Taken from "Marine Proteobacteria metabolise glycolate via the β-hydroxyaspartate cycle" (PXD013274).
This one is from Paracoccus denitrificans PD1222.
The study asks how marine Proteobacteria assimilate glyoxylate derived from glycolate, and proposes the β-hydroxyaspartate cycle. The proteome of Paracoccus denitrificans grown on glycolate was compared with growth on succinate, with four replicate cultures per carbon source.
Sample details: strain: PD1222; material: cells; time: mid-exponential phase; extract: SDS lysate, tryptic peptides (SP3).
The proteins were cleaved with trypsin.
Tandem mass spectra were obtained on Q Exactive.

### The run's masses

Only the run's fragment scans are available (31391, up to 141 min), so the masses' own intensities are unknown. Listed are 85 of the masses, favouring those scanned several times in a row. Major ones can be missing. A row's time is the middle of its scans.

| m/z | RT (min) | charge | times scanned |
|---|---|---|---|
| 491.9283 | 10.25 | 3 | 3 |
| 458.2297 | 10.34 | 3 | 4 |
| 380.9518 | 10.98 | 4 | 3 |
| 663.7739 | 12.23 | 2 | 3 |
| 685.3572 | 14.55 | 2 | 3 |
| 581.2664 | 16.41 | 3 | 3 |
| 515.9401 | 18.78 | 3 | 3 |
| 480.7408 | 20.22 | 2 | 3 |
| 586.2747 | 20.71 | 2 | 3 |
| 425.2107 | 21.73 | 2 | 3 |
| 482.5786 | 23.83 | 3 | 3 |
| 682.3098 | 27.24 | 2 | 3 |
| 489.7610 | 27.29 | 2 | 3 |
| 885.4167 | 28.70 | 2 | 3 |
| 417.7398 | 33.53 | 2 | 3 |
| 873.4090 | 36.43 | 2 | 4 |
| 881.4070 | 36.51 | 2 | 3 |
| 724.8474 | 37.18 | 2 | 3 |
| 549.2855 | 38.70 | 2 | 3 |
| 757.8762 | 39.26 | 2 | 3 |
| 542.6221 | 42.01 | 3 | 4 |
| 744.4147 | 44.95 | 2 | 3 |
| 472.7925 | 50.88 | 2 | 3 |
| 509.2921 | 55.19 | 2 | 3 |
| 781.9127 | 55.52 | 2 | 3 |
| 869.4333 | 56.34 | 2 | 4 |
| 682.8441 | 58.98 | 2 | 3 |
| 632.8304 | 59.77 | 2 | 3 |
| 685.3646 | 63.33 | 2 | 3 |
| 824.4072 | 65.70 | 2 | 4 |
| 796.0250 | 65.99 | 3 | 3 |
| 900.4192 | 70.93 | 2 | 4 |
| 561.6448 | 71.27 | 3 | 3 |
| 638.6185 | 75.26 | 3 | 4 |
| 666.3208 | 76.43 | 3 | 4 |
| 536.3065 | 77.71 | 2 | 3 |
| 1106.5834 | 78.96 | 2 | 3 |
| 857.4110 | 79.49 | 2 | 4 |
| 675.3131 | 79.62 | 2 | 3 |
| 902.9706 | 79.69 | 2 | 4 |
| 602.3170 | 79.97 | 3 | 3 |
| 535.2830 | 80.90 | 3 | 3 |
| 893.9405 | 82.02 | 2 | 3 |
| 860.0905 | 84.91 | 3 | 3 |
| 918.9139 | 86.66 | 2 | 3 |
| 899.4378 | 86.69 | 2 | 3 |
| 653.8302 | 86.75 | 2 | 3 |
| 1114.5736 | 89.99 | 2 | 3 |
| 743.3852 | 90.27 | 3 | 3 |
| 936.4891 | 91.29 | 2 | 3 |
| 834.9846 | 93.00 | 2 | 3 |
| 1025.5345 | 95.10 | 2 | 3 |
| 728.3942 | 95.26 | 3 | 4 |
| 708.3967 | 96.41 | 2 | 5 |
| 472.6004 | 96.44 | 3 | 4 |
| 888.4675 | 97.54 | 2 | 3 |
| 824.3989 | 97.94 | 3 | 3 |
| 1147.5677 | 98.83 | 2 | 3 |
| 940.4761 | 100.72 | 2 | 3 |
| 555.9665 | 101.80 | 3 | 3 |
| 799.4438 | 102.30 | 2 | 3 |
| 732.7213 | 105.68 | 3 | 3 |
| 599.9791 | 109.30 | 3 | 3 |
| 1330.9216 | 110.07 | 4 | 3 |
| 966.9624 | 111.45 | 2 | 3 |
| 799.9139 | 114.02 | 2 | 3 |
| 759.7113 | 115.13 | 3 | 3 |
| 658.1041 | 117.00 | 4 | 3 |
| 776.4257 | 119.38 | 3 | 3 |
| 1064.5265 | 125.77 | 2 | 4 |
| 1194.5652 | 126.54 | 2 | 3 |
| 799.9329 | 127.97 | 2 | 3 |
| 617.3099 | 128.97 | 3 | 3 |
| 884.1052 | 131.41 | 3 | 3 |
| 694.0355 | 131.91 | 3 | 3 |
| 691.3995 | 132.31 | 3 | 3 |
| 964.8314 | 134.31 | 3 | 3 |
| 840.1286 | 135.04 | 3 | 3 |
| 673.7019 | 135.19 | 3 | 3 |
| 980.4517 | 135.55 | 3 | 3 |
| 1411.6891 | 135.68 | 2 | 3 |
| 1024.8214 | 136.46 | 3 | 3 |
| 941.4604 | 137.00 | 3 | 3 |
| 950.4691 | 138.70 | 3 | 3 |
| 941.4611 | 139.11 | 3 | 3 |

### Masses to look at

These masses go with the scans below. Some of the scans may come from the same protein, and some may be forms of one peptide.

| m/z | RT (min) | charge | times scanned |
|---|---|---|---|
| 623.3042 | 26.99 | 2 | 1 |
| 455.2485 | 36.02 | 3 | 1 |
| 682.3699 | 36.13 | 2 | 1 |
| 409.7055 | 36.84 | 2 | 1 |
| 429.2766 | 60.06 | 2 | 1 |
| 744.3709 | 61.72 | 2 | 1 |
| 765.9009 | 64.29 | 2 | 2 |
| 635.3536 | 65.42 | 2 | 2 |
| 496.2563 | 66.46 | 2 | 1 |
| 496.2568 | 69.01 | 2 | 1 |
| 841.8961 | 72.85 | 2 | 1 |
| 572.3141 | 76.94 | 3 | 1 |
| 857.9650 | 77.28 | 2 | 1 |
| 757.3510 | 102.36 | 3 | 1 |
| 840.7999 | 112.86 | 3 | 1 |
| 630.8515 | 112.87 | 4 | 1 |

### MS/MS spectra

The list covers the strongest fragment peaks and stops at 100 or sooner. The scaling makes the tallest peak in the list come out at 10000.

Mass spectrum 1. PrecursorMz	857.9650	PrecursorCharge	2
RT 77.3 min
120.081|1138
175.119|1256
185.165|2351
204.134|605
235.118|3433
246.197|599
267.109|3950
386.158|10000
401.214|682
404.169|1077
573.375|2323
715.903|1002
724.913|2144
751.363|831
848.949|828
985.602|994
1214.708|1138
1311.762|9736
Match: HEHPTQALLDALTIR
Assignment confidence: good, 90%
Ion assignments: y1 175.119 | internal-HP 235.118 | b2 267.109 | b3-H2O 386.158 | b3 404.169 | y5 573.375 | y13-H2O 2+ 715.903 | y13 2+ 724.913 | y9 985.602 | y11 1214.708 | y12 1311.762

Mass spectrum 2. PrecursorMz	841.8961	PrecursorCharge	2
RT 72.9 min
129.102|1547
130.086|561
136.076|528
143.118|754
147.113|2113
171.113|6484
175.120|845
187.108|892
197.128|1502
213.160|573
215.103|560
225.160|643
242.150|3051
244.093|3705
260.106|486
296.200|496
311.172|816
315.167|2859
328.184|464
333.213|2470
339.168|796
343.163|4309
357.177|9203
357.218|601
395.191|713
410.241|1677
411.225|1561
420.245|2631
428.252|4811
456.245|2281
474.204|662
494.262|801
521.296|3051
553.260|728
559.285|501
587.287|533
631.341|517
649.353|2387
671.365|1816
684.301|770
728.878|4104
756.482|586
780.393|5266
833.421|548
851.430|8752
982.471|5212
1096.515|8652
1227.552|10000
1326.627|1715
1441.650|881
Match: LGADVMNMAMQTSSVK
Assignment confidence: firm, 99%
Ion assignments: y1-H2O 129.102 | y1-NH3 130.086 | a2 143.118 | y1 147.113 | b2 171.113 | internal-SV 187.108 | internal-DV 215.103 | b3 242.150 | internal-GAD 244.093 | internal-MQ 260.106 | y3 333.213 | b4-H2O 339.168 | internal-GADV 343.163 | b4 357.177 | y4 420.245 | a5 428.252 | b5 456.245 | y5 521.296 | b6 587.287 | y6-H2O 631.341 | y6 649.353 | b7-NH3 684.301 | y7 780.393 | y8-H2O 833.421 | y8 851.430 | y9 982.471 | y10 1096.515 | y11 1227.552 | y12 1326.627 | y13 1441.650

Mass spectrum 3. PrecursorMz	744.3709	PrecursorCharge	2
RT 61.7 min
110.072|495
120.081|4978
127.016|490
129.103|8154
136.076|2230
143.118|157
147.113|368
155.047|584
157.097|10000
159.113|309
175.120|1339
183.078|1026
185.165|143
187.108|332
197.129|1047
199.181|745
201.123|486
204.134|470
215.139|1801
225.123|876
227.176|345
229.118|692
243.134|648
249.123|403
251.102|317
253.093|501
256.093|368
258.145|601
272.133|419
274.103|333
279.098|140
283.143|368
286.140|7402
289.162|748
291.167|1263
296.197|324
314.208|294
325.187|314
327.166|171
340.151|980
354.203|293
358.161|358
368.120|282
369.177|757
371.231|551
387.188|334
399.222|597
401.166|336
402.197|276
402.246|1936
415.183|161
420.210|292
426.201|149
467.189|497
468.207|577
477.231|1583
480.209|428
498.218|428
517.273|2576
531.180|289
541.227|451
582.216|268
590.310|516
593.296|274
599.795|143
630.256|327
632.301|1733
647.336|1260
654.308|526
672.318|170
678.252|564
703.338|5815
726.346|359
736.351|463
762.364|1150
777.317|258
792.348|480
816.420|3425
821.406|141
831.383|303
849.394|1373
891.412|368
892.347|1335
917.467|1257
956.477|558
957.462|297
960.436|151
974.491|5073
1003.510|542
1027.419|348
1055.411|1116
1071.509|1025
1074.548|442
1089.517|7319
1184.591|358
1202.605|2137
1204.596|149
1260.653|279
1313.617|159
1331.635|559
Match: GVEIDGTIADDINR
Assignment confidence: firm, 99%
Ion assignments: a2 129.103 | b2 157.097 | y1 175.120 | internal-TI-H2O 197.129 | internal-VE-CO 201.123 | internal-TI 215.139 | internal-EI-H2O 225.123 | internal-VE 229.118 | internal-EI 243.134 | internal-DGT-H2O 256.093 | a3 258.145 | y2-NH3 272.133 | internal-DGT 274.103 | b3 286.140 | y2 289.162 | internal-EID-H2O 340.151 | internal-EID 358.161 | a4 371.231 | internal-IDGT 387.188 | b4 399.222 | y3 402.246 | internal-EIDG 415.183 | y4 517.273 | y11-NH3 2+ 593.296 | y5 632.301 | b7-H2O 654.308 | b7 672.318 | y6 703.338 | y7 816.420 | y8 917.467 | y9-H2O 956.477 | y9-NH3 957.462 | y9 974.491 | y10-H2O 1071.509 | y10 1089.517 | y11-H2O 1184.591 | y11 1202.605 | b13 1313.617 | y12 1331.635

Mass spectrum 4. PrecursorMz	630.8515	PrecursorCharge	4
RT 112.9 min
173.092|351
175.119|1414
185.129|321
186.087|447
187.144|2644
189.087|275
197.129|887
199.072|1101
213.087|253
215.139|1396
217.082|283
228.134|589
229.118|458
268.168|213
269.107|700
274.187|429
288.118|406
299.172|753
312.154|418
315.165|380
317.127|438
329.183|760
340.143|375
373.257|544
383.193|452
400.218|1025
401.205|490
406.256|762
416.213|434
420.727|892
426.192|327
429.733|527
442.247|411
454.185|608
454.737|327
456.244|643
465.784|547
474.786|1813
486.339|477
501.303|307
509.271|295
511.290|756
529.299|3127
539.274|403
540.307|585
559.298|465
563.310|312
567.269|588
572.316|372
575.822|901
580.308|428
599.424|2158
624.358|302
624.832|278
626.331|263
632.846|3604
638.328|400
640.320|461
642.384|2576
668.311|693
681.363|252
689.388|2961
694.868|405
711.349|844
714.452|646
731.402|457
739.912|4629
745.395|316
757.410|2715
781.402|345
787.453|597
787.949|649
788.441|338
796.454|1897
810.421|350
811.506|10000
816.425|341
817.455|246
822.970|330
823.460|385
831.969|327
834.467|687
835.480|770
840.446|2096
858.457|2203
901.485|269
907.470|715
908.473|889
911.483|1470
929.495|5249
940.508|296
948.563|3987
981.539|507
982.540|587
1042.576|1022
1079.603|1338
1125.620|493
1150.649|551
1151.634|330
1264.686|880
Match: KGETLIDTALTLNAMHPDLLVVR
Assignment confidence: firm, 99%
Ion assignments: internal-TA 173.092 | y1 175.119 | internal-AL 185.129 | internal-NA 186.087 | internal-TL-CO 187.144 | internal-DT-CO 189.087 | internal-TL-H2O 197.129 | internal-DT-H2O 199.072 | internal-PD 213.087 | internal-TL 215.139 | internal-DT 217.082 | internal-LN 228.134 | internal-ID 229.118 | internal-MH 269.107 | y2 274.187 | internal-GET 288.118 | internal-LNA 299.172 | b3 315.165 | internal-NAM 317.127 | internal-TLN 329.183 | internal-AMH 340.143 | y3 373.257 | internal-TLNA 400.218 | internal-GETL 401.205 | y7 2+ 406.256 | b4 416.213 | b8-H2O 2+ 420.727 | b8 2+ 429.733 | internal-NAMH 454.185 | b9-H2O 2+ 456.244 | y8-H2O 2+ 465.784 | y8 2+ 474.786 | y4 486.339 | a5 501.303 | b5-H2O 511.290 | b5 529.299 | y9 2+ 540.307 | b11-H2O 2+ 563.310 | b11 2+ 572.316 | y10 2+ 575.822 | y5 599.424 | y11 2+ 632.846 | b6 642.384 | y12 2+ 689.388 | y6 714.452 | y13-NH3 2+ 731.402 | y13 2+ 739.912 | b7 757.410 | y14-H2O 2+ 787.453 | y14-H2O 2+ isotope 787.949 | y14 2+ 796.454 | y7 811.506 | y15-H2O 2+ 822.970 | y15-NH3 2+ 823.460 | y15 2+ 831.969 | b8-H2O 840.446 | b8 858.457 | b9-H2O 911.483 | b9 929.495 | y8 948.563 | b10 1042.576 | y9 1079.603 | b11-H2O 1125.620 | y10 1150.649 | y11 1264.686
Further peaks fit a co-eluting peptide: KGTLSLSFFPVMAGSAFK (3+), giving y5 509.271 | y6 580.308 | y7 711.349 | y8 810.421 | b8 834.467 | y9 907.470 | b9 981.539

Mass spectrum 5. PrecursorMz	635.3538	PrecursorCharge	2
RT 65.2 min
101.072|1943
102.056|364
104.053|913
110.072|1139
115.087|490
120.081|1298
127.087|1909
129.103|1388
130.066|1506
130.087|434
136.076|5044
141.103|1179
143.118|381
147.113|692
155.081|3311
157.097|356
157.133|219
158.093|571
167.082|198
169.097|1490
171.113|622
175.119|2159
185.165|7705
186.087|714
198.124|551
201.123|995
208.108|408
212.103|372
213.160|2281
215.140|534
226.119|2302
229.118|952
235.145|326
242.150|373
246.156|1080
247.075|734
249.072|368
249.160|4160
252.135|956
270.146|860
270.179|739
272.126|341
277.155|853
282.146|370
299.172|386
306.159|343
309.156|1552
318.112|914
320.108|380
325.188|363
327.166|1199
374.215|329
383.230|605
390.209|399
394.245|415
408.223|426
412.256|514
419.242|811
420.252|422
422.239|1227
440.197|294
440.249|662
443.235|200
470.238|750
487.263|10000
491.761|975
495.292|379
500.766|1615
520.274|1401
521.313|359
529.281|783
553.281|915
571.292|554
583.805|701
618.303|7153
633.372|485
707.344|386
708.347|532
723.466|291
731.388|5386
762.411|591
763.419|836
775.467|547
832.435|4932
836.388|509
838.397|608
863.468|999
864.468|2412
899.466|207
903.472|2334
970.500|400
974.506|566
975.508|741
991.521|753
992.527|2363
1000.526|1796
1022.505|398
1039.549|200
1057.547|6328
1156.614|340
Match: LVGPATLMPSGAR
Assignment confidence: firm, 99%
Ion assignments: immonium M 104.053 | internal-GP-CO 127.087 | internal-VG-CO 129.103 | internal-PA-CO 141.103 | internal-GP 155.081 | internal-VG 157.097 | y1-NH3 158.093 | internal-PA 169.097 | y1 175.119 | a2 185.165 | b2 213.160 | internal-TL 215.140 | internal-GPA 226.119 | y2 246.156 | internal-PAT-H2O 252.135 | internal-PAT 270.146 | b3 270.179 | internal-VGPA 325.188 | internal-GPAT 327.166 | internal-PATL 383.230 | y4 390.209 | y9-H2O 2+ 443.235 | y5-NH3 470.238 | y5 487.263 | y10-H2O 2+ 491.761 | y10 2+ 500.766 | y11-H2O 2+ 520.274 | b6-H2O 521.313 | y11 2+ 529.281 | y6 618.303 | y7 731.388 | y8 832.435 | y9 903.472 | y10 1000.526 | y11 1057.547 | y12 1156.614
Further peaks fit a co-eluting peptide: MDALEAFDAQR (2+), giving b2 247.075 | b3 318.112 | y3 374.215 | y6 707.344 | y7 836.388

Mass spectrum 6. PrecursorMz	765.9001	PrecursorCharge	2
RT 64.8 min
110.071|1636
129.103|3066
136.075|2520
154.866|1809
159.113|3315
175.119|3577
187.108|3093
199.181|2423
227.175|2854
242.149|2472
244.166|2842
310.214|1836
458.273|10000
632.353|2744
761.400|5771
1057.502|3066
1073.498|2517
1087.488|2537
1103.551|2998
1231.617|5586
Match: SVIQDQVEMGVAVR
Assignment confidence: firm, 99%
Ion assignments: a2 159.113 | y1 175.119 | b2 187.108 | internal-IQ 242.149 | y6 632.353 | y7 761.400 | y10 1103.551 | y11 1231.617

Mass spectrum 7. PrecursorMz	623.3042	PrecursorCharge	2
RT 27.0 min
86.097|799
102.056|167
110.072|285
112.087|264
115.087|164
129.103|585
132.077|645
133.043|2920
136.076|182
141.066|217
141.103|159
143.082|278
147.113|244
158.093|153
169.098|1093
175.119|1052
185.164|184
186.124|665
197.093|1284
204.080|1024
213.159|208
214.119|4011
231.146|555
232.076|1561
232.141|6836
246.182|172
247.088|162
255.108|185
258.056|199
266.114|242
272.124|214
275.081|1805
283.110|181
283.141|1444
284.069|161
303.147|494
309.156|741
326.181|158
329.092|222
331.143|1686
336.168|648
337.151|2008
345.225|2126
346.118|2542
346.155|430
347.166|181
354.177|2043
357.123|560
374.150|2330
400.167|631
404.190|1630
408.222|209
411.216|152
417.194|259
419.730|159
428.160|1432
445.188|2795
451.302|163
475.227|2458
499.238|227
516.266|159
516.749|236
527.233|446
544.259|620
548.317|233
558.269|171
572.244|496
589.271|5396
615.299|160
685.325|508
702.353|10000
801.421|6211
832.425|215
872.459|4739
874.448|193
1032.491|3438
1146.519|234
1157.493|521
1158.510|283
Match: VNC[Carbamidomethyl]AVLNAGDGR
Assignment confidence: firm, 99%
Ion assignments: immonium L/I 86.097 | immonium R-NH3 112.087 | immonium C(cam) 133.043 | y1-NH3 158.093 | y1 175.119 | internal-VL-CO 185.164 | a2 186.124 | b2-NH3 197.093 | internal-C[Carbamidomethyl]A-CO 204.080 | internal-VL 213.159 | b2 214.119 | internal-C[Carbamidomethyl]A 232.076 | y2 232.141 | internal-NC[Carbamidomethyl]-CO 247.088 | internal-NC[Carbamidomethyl] 275.081 | internal-C[Carbamidomethyl]AV 331.143 | internal-NC[Carbamidomethyl]A 346.118 | a3 346.155 | y3 347.166 | b3-NH3 357.123 | b3 374.150 | y4 404.190 | a4 417.194 | b4-NH3 428.160 | b4 445.188 | y5 475.227 | y10 2+ 516.749 | b5-NH3 527.233 | b5 544.259 | y6-NH3 572.244 | y6 589.271 | y7-NH3 685.325 | y7 702.353 | y8 801.421 | y9 872.459 | y10 1032.491

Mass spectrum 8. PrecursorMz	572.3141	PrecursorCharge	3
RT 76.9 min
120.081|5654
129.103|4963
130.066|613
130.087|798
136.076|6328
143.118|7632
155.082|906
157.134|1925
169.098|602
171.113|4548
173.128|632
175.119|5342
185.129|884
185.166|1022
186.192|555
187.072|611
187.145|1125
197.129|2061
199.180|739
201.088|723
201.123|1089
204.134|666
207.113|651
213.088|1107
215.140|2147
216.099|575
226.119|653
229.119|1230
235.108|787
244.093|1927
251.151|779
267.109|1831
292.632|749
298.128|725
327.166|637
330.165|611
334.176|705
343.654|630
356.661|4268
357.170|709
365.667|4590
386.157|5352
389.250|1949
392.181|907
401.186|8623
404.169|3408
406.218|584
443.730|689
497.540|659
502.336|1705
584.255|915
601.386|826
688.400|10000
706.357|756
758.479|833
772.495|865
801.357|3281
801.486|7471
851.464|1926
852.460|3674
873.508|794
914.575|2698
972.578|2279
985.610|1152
The same neutral mass as scan 1, in a different charge state and at about the same time. The peaks in common include scan 1's b2, b3, y1 and y9.
Match: HEHPTQALLDALTIR
Assignment confidence: firm, 99%
Ion assignments: internal-AL-CO 157.134 | y1 175.119 | internal-AL 185.129 | internal-DA 187.072 | internal-LT-CO 187.145 | internal-LT-H2O 197.129 | internal-LD-CO 201.123 | internal-LT 215.140 | internal-LD 229.119 | b2 267.109 | b5-H2O 2+ 292.632 | internal-PTQ 327.166 | b6-H2O 2+ 356.661 | b6 2+ 365.667 | b3-H2O 386.157 | y3 389.250 | b7-H2O 2+ 392.181 | b7 2+ 401.186 | b3 404.169 | y4 502.336 | b5-H2O 584.255 | y6 688.400 | b7 801.357 | y7 801.486 | y8 914.575 | y9 985.610

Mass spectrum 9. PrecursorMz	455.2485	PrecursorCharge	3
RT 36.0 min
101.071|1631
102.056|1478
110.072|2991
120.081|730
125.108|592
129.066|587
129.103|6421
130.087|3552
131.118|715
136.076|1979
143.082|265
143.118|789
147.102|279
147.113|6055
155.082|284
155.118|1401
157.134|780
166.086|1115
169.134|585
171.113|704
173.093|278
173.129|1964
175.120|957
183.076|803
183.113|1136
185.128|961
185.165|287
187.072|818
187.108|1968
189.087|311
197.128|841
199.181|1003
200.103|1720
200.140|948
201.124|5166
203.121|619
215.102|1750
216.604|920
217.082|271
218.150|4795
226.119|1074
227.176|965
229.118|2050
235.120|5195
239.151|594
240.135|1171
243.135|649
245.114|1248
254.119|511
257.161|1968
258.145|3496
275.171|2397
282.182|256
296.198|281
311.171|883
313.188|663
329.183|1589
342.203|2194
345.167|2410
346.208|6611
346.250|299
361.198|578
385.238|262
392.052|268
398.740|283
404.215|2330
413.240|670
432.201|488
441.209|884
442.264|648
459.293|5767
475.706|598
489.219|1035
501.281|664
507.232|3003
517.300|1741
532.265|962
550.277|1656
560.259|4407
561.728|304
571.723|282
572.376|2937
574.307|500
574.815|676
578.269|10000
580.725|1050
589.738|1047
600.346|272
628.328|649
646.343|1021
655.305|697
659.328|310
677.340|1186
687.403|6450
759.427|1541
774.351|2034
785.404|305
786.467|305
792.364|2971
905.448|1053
Match: HPQSGAVDLLAQK
Assignment confidence: firm, 99%
Ion assignments: immonium Q 101.071 | immonium H 110.072 | internal-GA 129.066 | y1-H2O 129.103 | y1-NH3 130.087 | internal-AV-CO 143.118 | y1 147.113 | internal-LA-CO 157.134 | internal-AV 171.113 | internal-LA 185.128 | internal-VD-CO 187.108 | internal-LL-CO 199.181 | internal-AQ 200.103 | internal-DL-CO 201.124 | internal-VD 215.102 | b4-H2O 2+ 216.604 | internal-PQ 226.119 | internal-LL 227.176 | internal-DL 229.118 | b2 235.120 | b5-H2O 2+ 245.114 | b5 2+ 254.119 | y2-H2O 257.161 | y2-NH3 258.145 | y2 275.171 | internal-LAQ 313.188 | y3-NH3 329.183 | internal-DLL 342.203 | b3-H2O 345.167 | y3 346.208 | internal-DLLA 413.240 | b4-H2O 432.201 | internal-PQSGA 441.209 | y4-NH3 442.264 | y4 459.293 | b5-H2O 489.219 | y10 2+ 501.281 | b5 507.232 | a6 550.277 | b6-H2O 560.259 | y5 572.376 | b6 578.269 | b7-H2O 659.328 | b7 677.340 | y6 687.403 | b8-H2O 774.351 | y7 786.467 | b8 792.364 | b9 905.448

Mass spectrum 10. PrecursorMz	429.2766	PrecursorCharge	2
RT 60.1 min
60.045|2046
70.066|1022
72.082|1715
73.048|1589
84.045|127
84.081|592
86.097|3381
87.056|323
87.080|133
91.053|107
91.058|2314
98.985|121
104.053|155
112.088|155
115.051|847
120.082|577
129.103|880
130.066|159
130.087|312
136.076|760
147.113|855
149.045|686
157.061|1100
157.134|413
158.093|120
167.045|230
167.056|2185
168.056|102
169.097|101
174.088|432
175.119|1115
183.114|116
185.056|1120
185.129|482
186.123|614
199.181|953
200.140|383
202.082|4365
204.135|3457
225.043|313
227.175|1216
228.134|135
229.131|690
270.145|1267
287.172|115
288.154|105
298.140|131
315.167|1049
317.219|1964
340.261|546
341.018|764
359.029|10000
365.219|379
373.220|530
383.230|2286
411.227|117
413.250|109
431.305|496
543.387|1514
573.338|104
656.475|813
Match: SNLILLGK
Assignment confidence: firm, 99%
Ion assignments: a1 60.045 | immonium K-NH3 84.081 | immonium L/I 86.097 | immonium N 87.056 | y1-H2O 129.103 | y1-NH3 130.087 | y1 147.113 | a2 174.088 | b2-NH3 185.056 | y2-H2O 186.123 | b2 202.082 | y2 204.135 | a3 287.172 | b3-NH3 298.140 | b3 315.167 | y3 317.219 | internal-LIL 340.261 | b4-NH3 411.227 | y5 543.387 | y6 656.475

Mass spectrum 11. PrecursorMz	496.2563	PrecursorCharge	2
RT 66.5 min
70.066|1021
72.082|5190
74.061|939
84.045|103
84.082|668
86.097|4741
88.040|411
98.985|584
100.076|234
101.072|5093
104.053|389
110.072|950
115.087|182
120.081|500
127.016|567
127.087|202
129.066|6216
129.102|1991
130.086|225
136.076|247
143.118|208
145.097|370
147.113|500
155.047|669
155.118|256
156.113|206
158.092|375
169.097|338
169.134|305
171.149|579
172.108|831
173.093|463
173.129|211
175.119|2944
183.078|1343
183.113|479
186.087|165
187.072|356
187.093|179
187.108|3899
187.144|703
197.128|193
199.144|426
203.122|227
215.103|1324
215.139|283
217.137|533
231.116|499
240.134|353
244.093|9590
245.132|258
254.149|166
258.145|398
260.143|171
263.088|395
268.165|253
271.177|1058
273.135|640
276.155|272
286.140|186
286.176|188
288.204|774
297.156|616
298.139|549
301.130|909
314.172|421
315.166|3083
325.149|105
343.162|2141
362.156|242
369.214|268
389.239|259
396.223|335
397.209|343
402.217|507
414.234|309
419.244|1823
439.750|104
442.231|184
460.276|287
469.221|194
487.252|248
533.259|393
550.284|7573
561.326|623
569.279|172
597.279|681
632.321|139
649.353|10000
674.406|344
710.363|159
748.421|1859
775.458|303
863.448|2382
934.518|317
Match: GADVVMMLR
Assignment confidence: firm, 99%
Ion assignments: immonium V 72.082 | immonium L/I 86.097 | immonium D 88.040 | a2 101.072 | immonium M 104.053 | b2 129.066 | y1-NH3 158.092 | internal-VV-CO 171.149 | y1 175.119 | internal-AD 187.072 | internal-DV-CO 187.108 | internal-VV 199.144 | internal-VM-CO 203.122 | internal-DV 215.103 | internal-ML-CO 217.137 | internal-VM 231.116 | b3 244.093 | internal-ML 245.132 | internal-MM 263.088 | y2-NH3 271.177 | internal-ADV 286.140 | y2 288.204 | internal-DVV 314.172 | a4 315.166 | b4-H2O 325.149 | b4 343.162 | internal-VMM 362.156 | y3-NH3 402.217 | a5 414.234 | y3 419.244 | b5 442.231 | p-H2O 2+ 487.252 | y4-NH3 533.259 | y4 550.284 | y5-NH3 632.321 | y5 649.353 | y6 748.421 | y7 863.448

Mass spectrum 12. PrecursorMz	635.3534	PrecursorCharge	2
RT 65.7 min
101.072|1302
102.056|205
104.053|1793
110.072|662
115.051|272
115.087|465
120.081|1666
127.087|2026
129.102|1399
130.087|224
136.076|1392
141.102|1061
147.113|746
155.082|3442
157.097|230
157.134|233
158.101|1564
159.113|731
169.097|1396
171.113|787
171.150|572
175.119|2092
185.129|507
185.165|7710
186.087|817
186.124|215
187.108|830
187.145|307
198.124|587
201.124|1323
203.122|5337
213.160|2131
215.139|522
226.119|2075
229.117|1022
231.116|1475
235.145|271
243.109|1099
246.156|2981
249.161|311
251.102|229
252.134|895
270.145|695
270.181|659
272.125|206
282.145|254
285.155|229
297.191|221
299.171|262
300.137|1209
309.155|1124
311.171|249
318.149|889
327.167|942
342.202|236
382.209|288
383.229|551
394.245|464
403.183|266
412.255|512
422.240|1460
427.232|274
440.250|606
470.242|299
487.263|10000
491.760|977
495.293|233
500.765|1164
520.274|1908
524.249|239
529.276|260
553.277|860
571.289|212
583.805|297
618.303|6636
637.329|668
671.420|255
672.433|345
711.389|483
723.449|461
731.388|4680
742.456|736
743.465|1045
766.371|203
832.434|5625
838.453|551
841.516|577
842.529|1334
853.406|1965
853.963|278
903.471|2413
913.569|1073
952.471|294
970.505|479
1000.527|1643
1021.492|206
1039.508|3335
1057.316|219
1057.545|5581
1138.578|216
The same precursor as scan 5. The peaks in common include scan 5's y6, y7, y8, y9, y10, y10 2+, y11 and y11 2+.
Match: LVGPATLMPSGAR
Assignment confidence: firm, 99%
Ion assignments: immonium M 104.053 | internal-GP-CO 127.087 | internal-VG-CO 129.102 | internal-PA-CO 141.102 | internal-GP 155.082 | internal-VG 157.097 | internal-PA 169.097 | y1 175.119 | a2 185.165 | internal-TL-CO 187.145 | b2 213.160 | internal-TL 215.139 | internal-GPA 226.119 | y2 246.156 | internal-PAT-H2O 252.134 | internal-PAT 270.145 | b3 270.181 | internal-GPAT 327.167 | internal-PATL 383.229 | y5 487.263 | y10-H2O 2+ 491.760 | y10 2+ 500.765 | y11-H2O 2+ 520.274 | y11 2+ 529.276 | y6 618.303 | y7 731.388 | y8 832.434 | y9 903.471 | y10 1000.527 | y11 1057.545

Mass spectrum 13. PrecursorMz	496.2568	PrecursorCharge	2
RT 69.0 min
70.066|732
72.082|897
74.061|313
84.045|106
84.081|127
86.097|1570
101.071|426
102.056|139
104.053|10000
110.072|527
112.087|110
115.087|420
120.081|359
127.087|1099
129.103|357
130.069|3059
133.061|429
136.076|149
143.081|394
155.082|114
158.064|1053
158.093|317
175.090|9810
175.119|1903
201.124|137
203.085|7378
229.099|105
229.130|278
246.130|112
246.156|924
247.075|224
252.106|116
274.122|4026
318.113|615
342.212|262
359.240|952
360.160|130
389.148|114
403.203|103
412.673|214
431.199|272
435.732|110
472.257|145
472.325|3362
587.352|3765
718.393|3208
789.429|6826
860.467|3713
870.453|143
Match: MAAMDLLAR
Assignment confidence: firm, 99%
Ion assignments: immonium L/I 86.097 | immonium M 104.053 | immonium R-NH3 112.087 | internal-AA-CO 115.087 | internal-AA 143.081 | y1-NH3 158.093 | a2 175.090 | y1 175.119 | b2 203.085 | y2-NH3 229.130 | a3 246.130 | y2 246.156 | internal-MD 247.075 | b3 274.122 | internal-AMD 318.113 | y3-NH3 342.212 | y3 359.240 | internal-MDL 360.160 | internal-AAMD 389.148 | internal-AMDL 431.199 | y4 472.325 | y5 587.352 | y6 718.393 | y7 789.429 | y8 860.467

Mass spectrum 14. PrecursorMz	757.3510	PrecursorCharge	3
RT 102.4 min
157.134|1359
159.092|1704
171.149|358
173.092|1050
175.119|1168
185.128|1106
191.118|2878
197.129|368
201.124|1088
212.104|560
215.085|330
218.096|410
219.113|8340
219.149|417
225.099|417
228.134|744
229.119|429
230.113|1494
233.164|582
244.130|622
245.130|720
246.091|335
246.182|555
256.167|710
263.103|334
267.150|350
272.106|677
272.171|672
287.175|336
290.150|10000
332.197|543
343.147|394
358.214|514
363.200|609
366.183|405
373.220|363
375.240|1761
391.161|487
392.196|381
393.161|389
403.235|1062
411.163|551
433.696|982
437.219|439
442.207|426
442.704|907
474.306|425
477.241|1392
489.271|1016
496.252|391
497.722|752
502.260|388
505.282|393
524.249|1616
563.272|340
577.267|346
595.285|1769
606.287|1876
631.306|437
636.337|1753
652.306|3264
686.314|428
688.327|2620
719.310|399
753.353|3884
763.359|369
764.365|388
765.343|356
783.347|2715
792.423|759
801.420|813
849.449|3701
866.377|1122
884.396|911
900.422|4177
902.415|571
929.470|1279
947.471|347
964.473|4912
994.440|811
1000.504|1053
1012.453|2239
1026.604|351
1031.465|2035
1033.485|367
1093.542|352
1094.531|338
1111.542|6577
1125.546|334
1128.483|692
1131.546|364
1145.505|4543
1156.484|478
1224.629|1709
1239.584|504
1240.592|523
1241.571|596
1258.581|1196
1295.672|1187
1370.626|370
Match: HSDALAGMTQINMFFENSTR
Assignment confidence: firm, 99%
Ion assignments: y1 175.119 | b2 225.099 | internal-ALA 256.167 | y3 363.200 | internal-FEN 391.161 | internal-NMF 393.161 | b4 411.163 | b9-H2O 2+ 433.696 | y7-NH3 2+ 442.207 | b9 2+ 442.704 | y4 477.241 | a5 496.252 | b10-H2O 2+ 497.722 | b5 524.249 | b11 2+ 563.272 | b6 595.285 | y5 606.287 | b7 652.306 | y6 753.353 | b8-H2O 765.343 | b8 783.347 | b9-H2O 866.377 | b9 884.396 | y7 900.422 | b10-H2O 994.440 | b10 1012.453 | y8 1031.465 | b11 1125.546 | y9-NH3 1128.483 | y9 1145.505 | b12 1239.584 | y10-H2O 1240.592 | y10-NH3 1241.571 | y10 1258.581 | b13 1370.626
Further peaks fit a co-eluting peptide: FAALFDGGVFNEVK (2+), giving b2 219.113 | y2 246.182 | b3 290.150 | b4 403.235 | y4 489.271 | y5 636.337 | y7 792.423 | y8 849.449 | y9 964.473 | y10 1111.542 | y11 1224.629 | y12 1295.672

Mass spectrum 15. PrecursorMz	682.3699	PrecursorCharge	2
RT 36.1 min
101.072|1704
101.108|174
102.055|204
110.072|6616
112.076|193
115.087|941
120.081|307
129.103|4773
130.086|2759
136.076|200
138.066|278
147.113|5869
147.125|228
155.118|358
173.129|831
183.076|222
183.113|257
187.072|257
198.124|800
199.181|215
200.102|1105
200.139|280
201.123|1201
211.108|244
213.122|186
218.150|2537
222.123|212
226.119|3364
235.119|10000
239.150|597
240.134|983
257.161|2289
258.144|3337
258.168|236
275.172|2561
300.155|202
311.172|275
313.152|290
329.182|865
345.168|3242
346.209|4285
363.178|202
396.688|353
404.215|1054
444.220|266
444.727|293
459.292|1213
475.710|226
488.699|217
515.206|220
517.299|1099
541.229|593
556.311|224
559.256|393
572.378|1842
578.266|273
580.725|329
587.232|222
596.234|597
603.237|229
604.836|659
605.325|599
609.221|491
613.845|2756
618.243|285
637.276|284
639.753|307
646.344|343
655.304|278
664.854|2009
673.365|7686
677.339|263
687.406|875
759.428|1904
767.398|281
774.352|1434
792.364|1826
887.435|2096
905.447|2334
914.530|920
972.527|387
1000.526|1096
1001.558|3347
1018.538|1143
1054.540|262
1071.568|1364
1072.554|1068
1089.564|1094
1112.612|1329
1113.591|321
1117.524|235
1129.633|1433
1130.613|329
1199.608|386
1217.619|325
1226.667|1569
The same neutral mass as scan 9, at another charge and at about the same time. Recurring here: that scan's b8, b9, y1, y2, y3, y4, y5 and y6.
Match: HPQSGAVDLLAQK
Assignment confidence: firm, 99%
Ion assignments: immonium Q 101.072 | immonium K 101.108 | immonium H 110.072 | y1-H2O 129.103 | y1-NH3 130.086 | y1 147.113 | internal-PQ-CO 198.124 | internal-AQ 200.102 | internal-PQ 226.119 | b2 235.119 | y2-H2O 257.161 | y2-NH3 258.144 | y2 275.172 | internal-PQS 313.152 | y3-NH3 329.182 | b3-H2O 345.168 | y3 346.209 | b3 363.178 | b8 2+ 396.688 | b9-H2O 2+ 444.220 | y4 459.292 | y11-H2O 2+ 556.311 | y5 572.378 | b6 578.266 | y12-H2O 2+ 604.836 | y12-NH3 2+ 605.325 | y12 2+ 613.845 | p-H2O 2+ 673.365 | b7 677.339 | y6 687.406 | b8-H2O 774.352 | b8 792.364 | b9-H2O 887.435 | b9 905.447 | y9 914.530 | b10-H2O 1000.526 | y10 1001.558 | b10 1018.538 | b11-H2O 1071.568 | b11-NH3 1072.554 | b11 1089.564 | y11-NH3 1112.612 | y11 1129.633 | b12-H2O 1199.608 | b12 1217.619 | y12 1226.667

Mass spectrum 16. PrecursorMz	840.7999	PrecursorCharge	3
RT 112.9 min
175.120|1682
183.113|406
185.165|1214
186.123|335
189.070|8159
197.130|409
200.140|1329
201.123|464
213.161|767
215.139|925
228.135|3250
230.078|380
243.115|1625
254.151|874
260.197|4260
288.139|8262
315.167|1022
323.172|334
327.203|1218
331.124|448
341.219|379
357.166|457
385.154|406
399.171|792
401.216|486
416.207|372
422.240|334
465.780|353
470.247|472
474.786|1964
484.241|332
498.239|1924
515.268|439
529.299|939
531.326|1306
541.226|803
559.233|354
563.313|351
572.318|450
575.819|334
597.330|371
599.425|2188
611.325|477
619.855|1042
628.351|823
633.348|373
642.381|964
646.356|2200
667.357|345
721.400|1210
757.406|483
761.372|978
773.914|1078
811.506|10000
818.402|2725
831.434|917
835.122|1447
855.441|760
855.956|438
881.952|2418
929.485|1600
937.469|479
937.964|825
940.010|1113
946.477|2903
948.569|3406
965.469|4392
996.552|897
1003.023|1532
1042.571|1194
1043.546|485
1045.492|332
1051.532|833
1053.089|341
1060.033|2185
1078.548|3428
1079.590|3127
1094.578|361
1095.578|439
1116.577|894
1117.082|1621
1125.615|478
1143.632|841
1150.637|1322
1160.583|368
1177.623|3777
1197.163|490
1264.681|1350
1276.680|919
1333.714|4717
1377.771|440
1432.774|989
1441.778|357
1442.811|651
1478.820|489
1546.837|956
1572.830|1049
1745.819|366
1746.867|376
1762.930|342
The same neutral mass as scan 4, in a different charge state and at about the same time. Recurring here: scan 4's y5, y7, y8, y8 2+, y9, y10, y10 2+ and y11.
Match: KGETLIDTALTLNAMHPDLLVVR
Assignment confidence: firm, 99%
Ion assignments: y1 175.120 | b2 186.123 | b3 315.167 | b4 416.207 | y8-H2O 2+ 465.780 | y8 2+ 474.786 | b5 529.299 | b11-H2O 2+ 563.313 | b11 2+ 572.318 | y10 2+ 575.819 | y5 599.425 | b12-H2O 2+ 619.855 | b6 642.381 | b14 2+ 721.400 | b7 757.406 | y7 811.506 | p-NH3 3+ 835.122 | b16 2+ 855.441 | b9 929.485 | y17 2+ 940.010 | y8 948.569 | y18 2+ 996.552 | b10 1042.571 | y19 2+ 1053.089 | y9 1079.590 | b11-H2O 1125.615 | b11 1143.632 | y10 1150.637 | y11 1264.681 | y12 1377.771 | b14 1441.778 | y13 1478.820 | b15 1572.830

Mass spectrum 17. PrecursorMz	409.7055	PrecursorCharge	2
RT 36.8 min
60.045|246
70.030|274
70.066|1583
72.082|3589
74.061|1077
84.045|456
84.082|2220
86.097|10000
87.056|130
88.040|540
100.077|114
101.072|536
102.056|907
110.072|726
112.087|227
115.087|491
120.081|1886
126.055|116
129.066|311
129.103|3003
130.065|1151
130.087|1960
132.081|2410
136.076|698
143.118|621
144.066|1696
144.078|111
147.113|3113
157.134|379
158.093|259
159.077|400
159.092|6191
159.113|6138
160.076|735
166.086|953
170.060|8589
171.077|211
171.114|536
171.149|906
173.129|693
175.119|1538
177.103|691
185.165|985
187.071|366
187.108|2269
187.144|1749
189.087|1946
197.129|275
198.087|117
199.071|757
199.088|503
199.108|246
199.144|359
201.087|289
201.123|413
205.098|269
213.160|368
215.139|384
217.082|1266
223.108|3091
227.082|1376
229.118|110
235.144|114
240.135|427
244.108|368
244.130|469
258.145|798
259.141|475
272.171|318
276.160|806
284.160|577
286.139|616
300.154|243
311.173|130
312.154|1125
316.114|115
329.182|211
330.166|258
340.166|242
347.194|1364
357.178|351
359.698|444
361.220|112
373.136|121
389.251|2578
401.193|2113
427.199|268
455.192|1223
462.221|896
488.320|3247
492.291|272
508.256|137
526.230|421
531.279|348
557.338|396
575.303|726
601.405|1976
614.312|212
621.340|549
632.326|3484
Match: WGLDAEK
Assignment confidence: firm, 99%
Ion assignments: immonium E-H2O 84.045 | immonium K-NH3 84.082 | immonium L/I 86.097 | immonium D 88.040 | immonium E 102.056 | y1-H2O 129.103 | y1-NH3 130.087 | y1 147.113 | immonium W 159.092 | b2 244.108 | y2-H2O 258.145 | internal-GLD 286.139 | internal-LDA 300.154 | internal-DAE 316.114 | y3-H2O 329.182 | y3-NH3 330.166 | y3 347.194 | internal-GLDA 357.178 | p-NH3 2+ 401.193 | y4 462.221 | y5 575.303 | y6-H2O 614.312 | y6 632.326

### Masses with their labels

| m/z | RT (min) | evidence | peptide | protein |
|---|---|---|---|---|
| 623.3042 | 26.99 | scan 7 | VNC[Carbamidomethyl]AVLNAGDGR | pyrB |
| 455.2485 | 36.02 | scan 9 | HPQSGAVDLLAQK | pyrB |
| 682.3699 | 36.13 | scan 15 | HPQSGAVDLLAQK | pyrB |
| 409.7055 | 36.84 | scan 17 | WGLDAEK | pyrB |
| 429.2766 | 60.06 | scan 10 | SNLILLGK | pyrB |
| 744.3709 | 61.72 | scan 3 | GVEIDGTIADDINR | pyrB |
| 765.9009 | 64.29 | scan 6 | SVIQDQVEMGVAVR | pyrB |
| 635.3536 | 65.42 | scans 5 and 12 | LVGPATLMPSGAR | pyrB |
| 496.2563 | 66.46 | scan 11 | GADVVMMLR | pyrB |
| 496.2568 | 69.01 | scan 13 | MAAMDLLAR | pyrB |
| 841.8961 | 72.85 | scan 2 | LGADVMNMAMQTSSVK | pyrB |
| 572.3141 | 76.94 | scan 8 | HEHPTQALLDALTIR | pyrB |
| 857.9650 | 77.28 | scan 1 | HEHPTQALLDALTIR | pyrB |
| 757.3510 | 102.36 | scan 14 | HSDALAGMTQINMFFENSTR | pyrB |
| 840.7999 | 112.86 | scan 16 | KGETLIDTALTLNAMHPDLLVVR | pyrB |
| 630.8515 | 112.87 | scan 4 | KGETLIDTALTLNAMHPDLLVVR | pyrB |

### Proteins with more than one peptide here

- Scans 1, 2, 3, 4, 5, 6, 7, 8, 9, 10, 11, 12, 13, 14, 15, 16 and 17: 13 peptides of Aspartate carbamoyltransferase catalytic subunit (pyrB, A1B548). These scans cover residues 38-57, 69-147, 172-179, 186-198, 214-222, 243-249 and 268-304 of its 319 residues.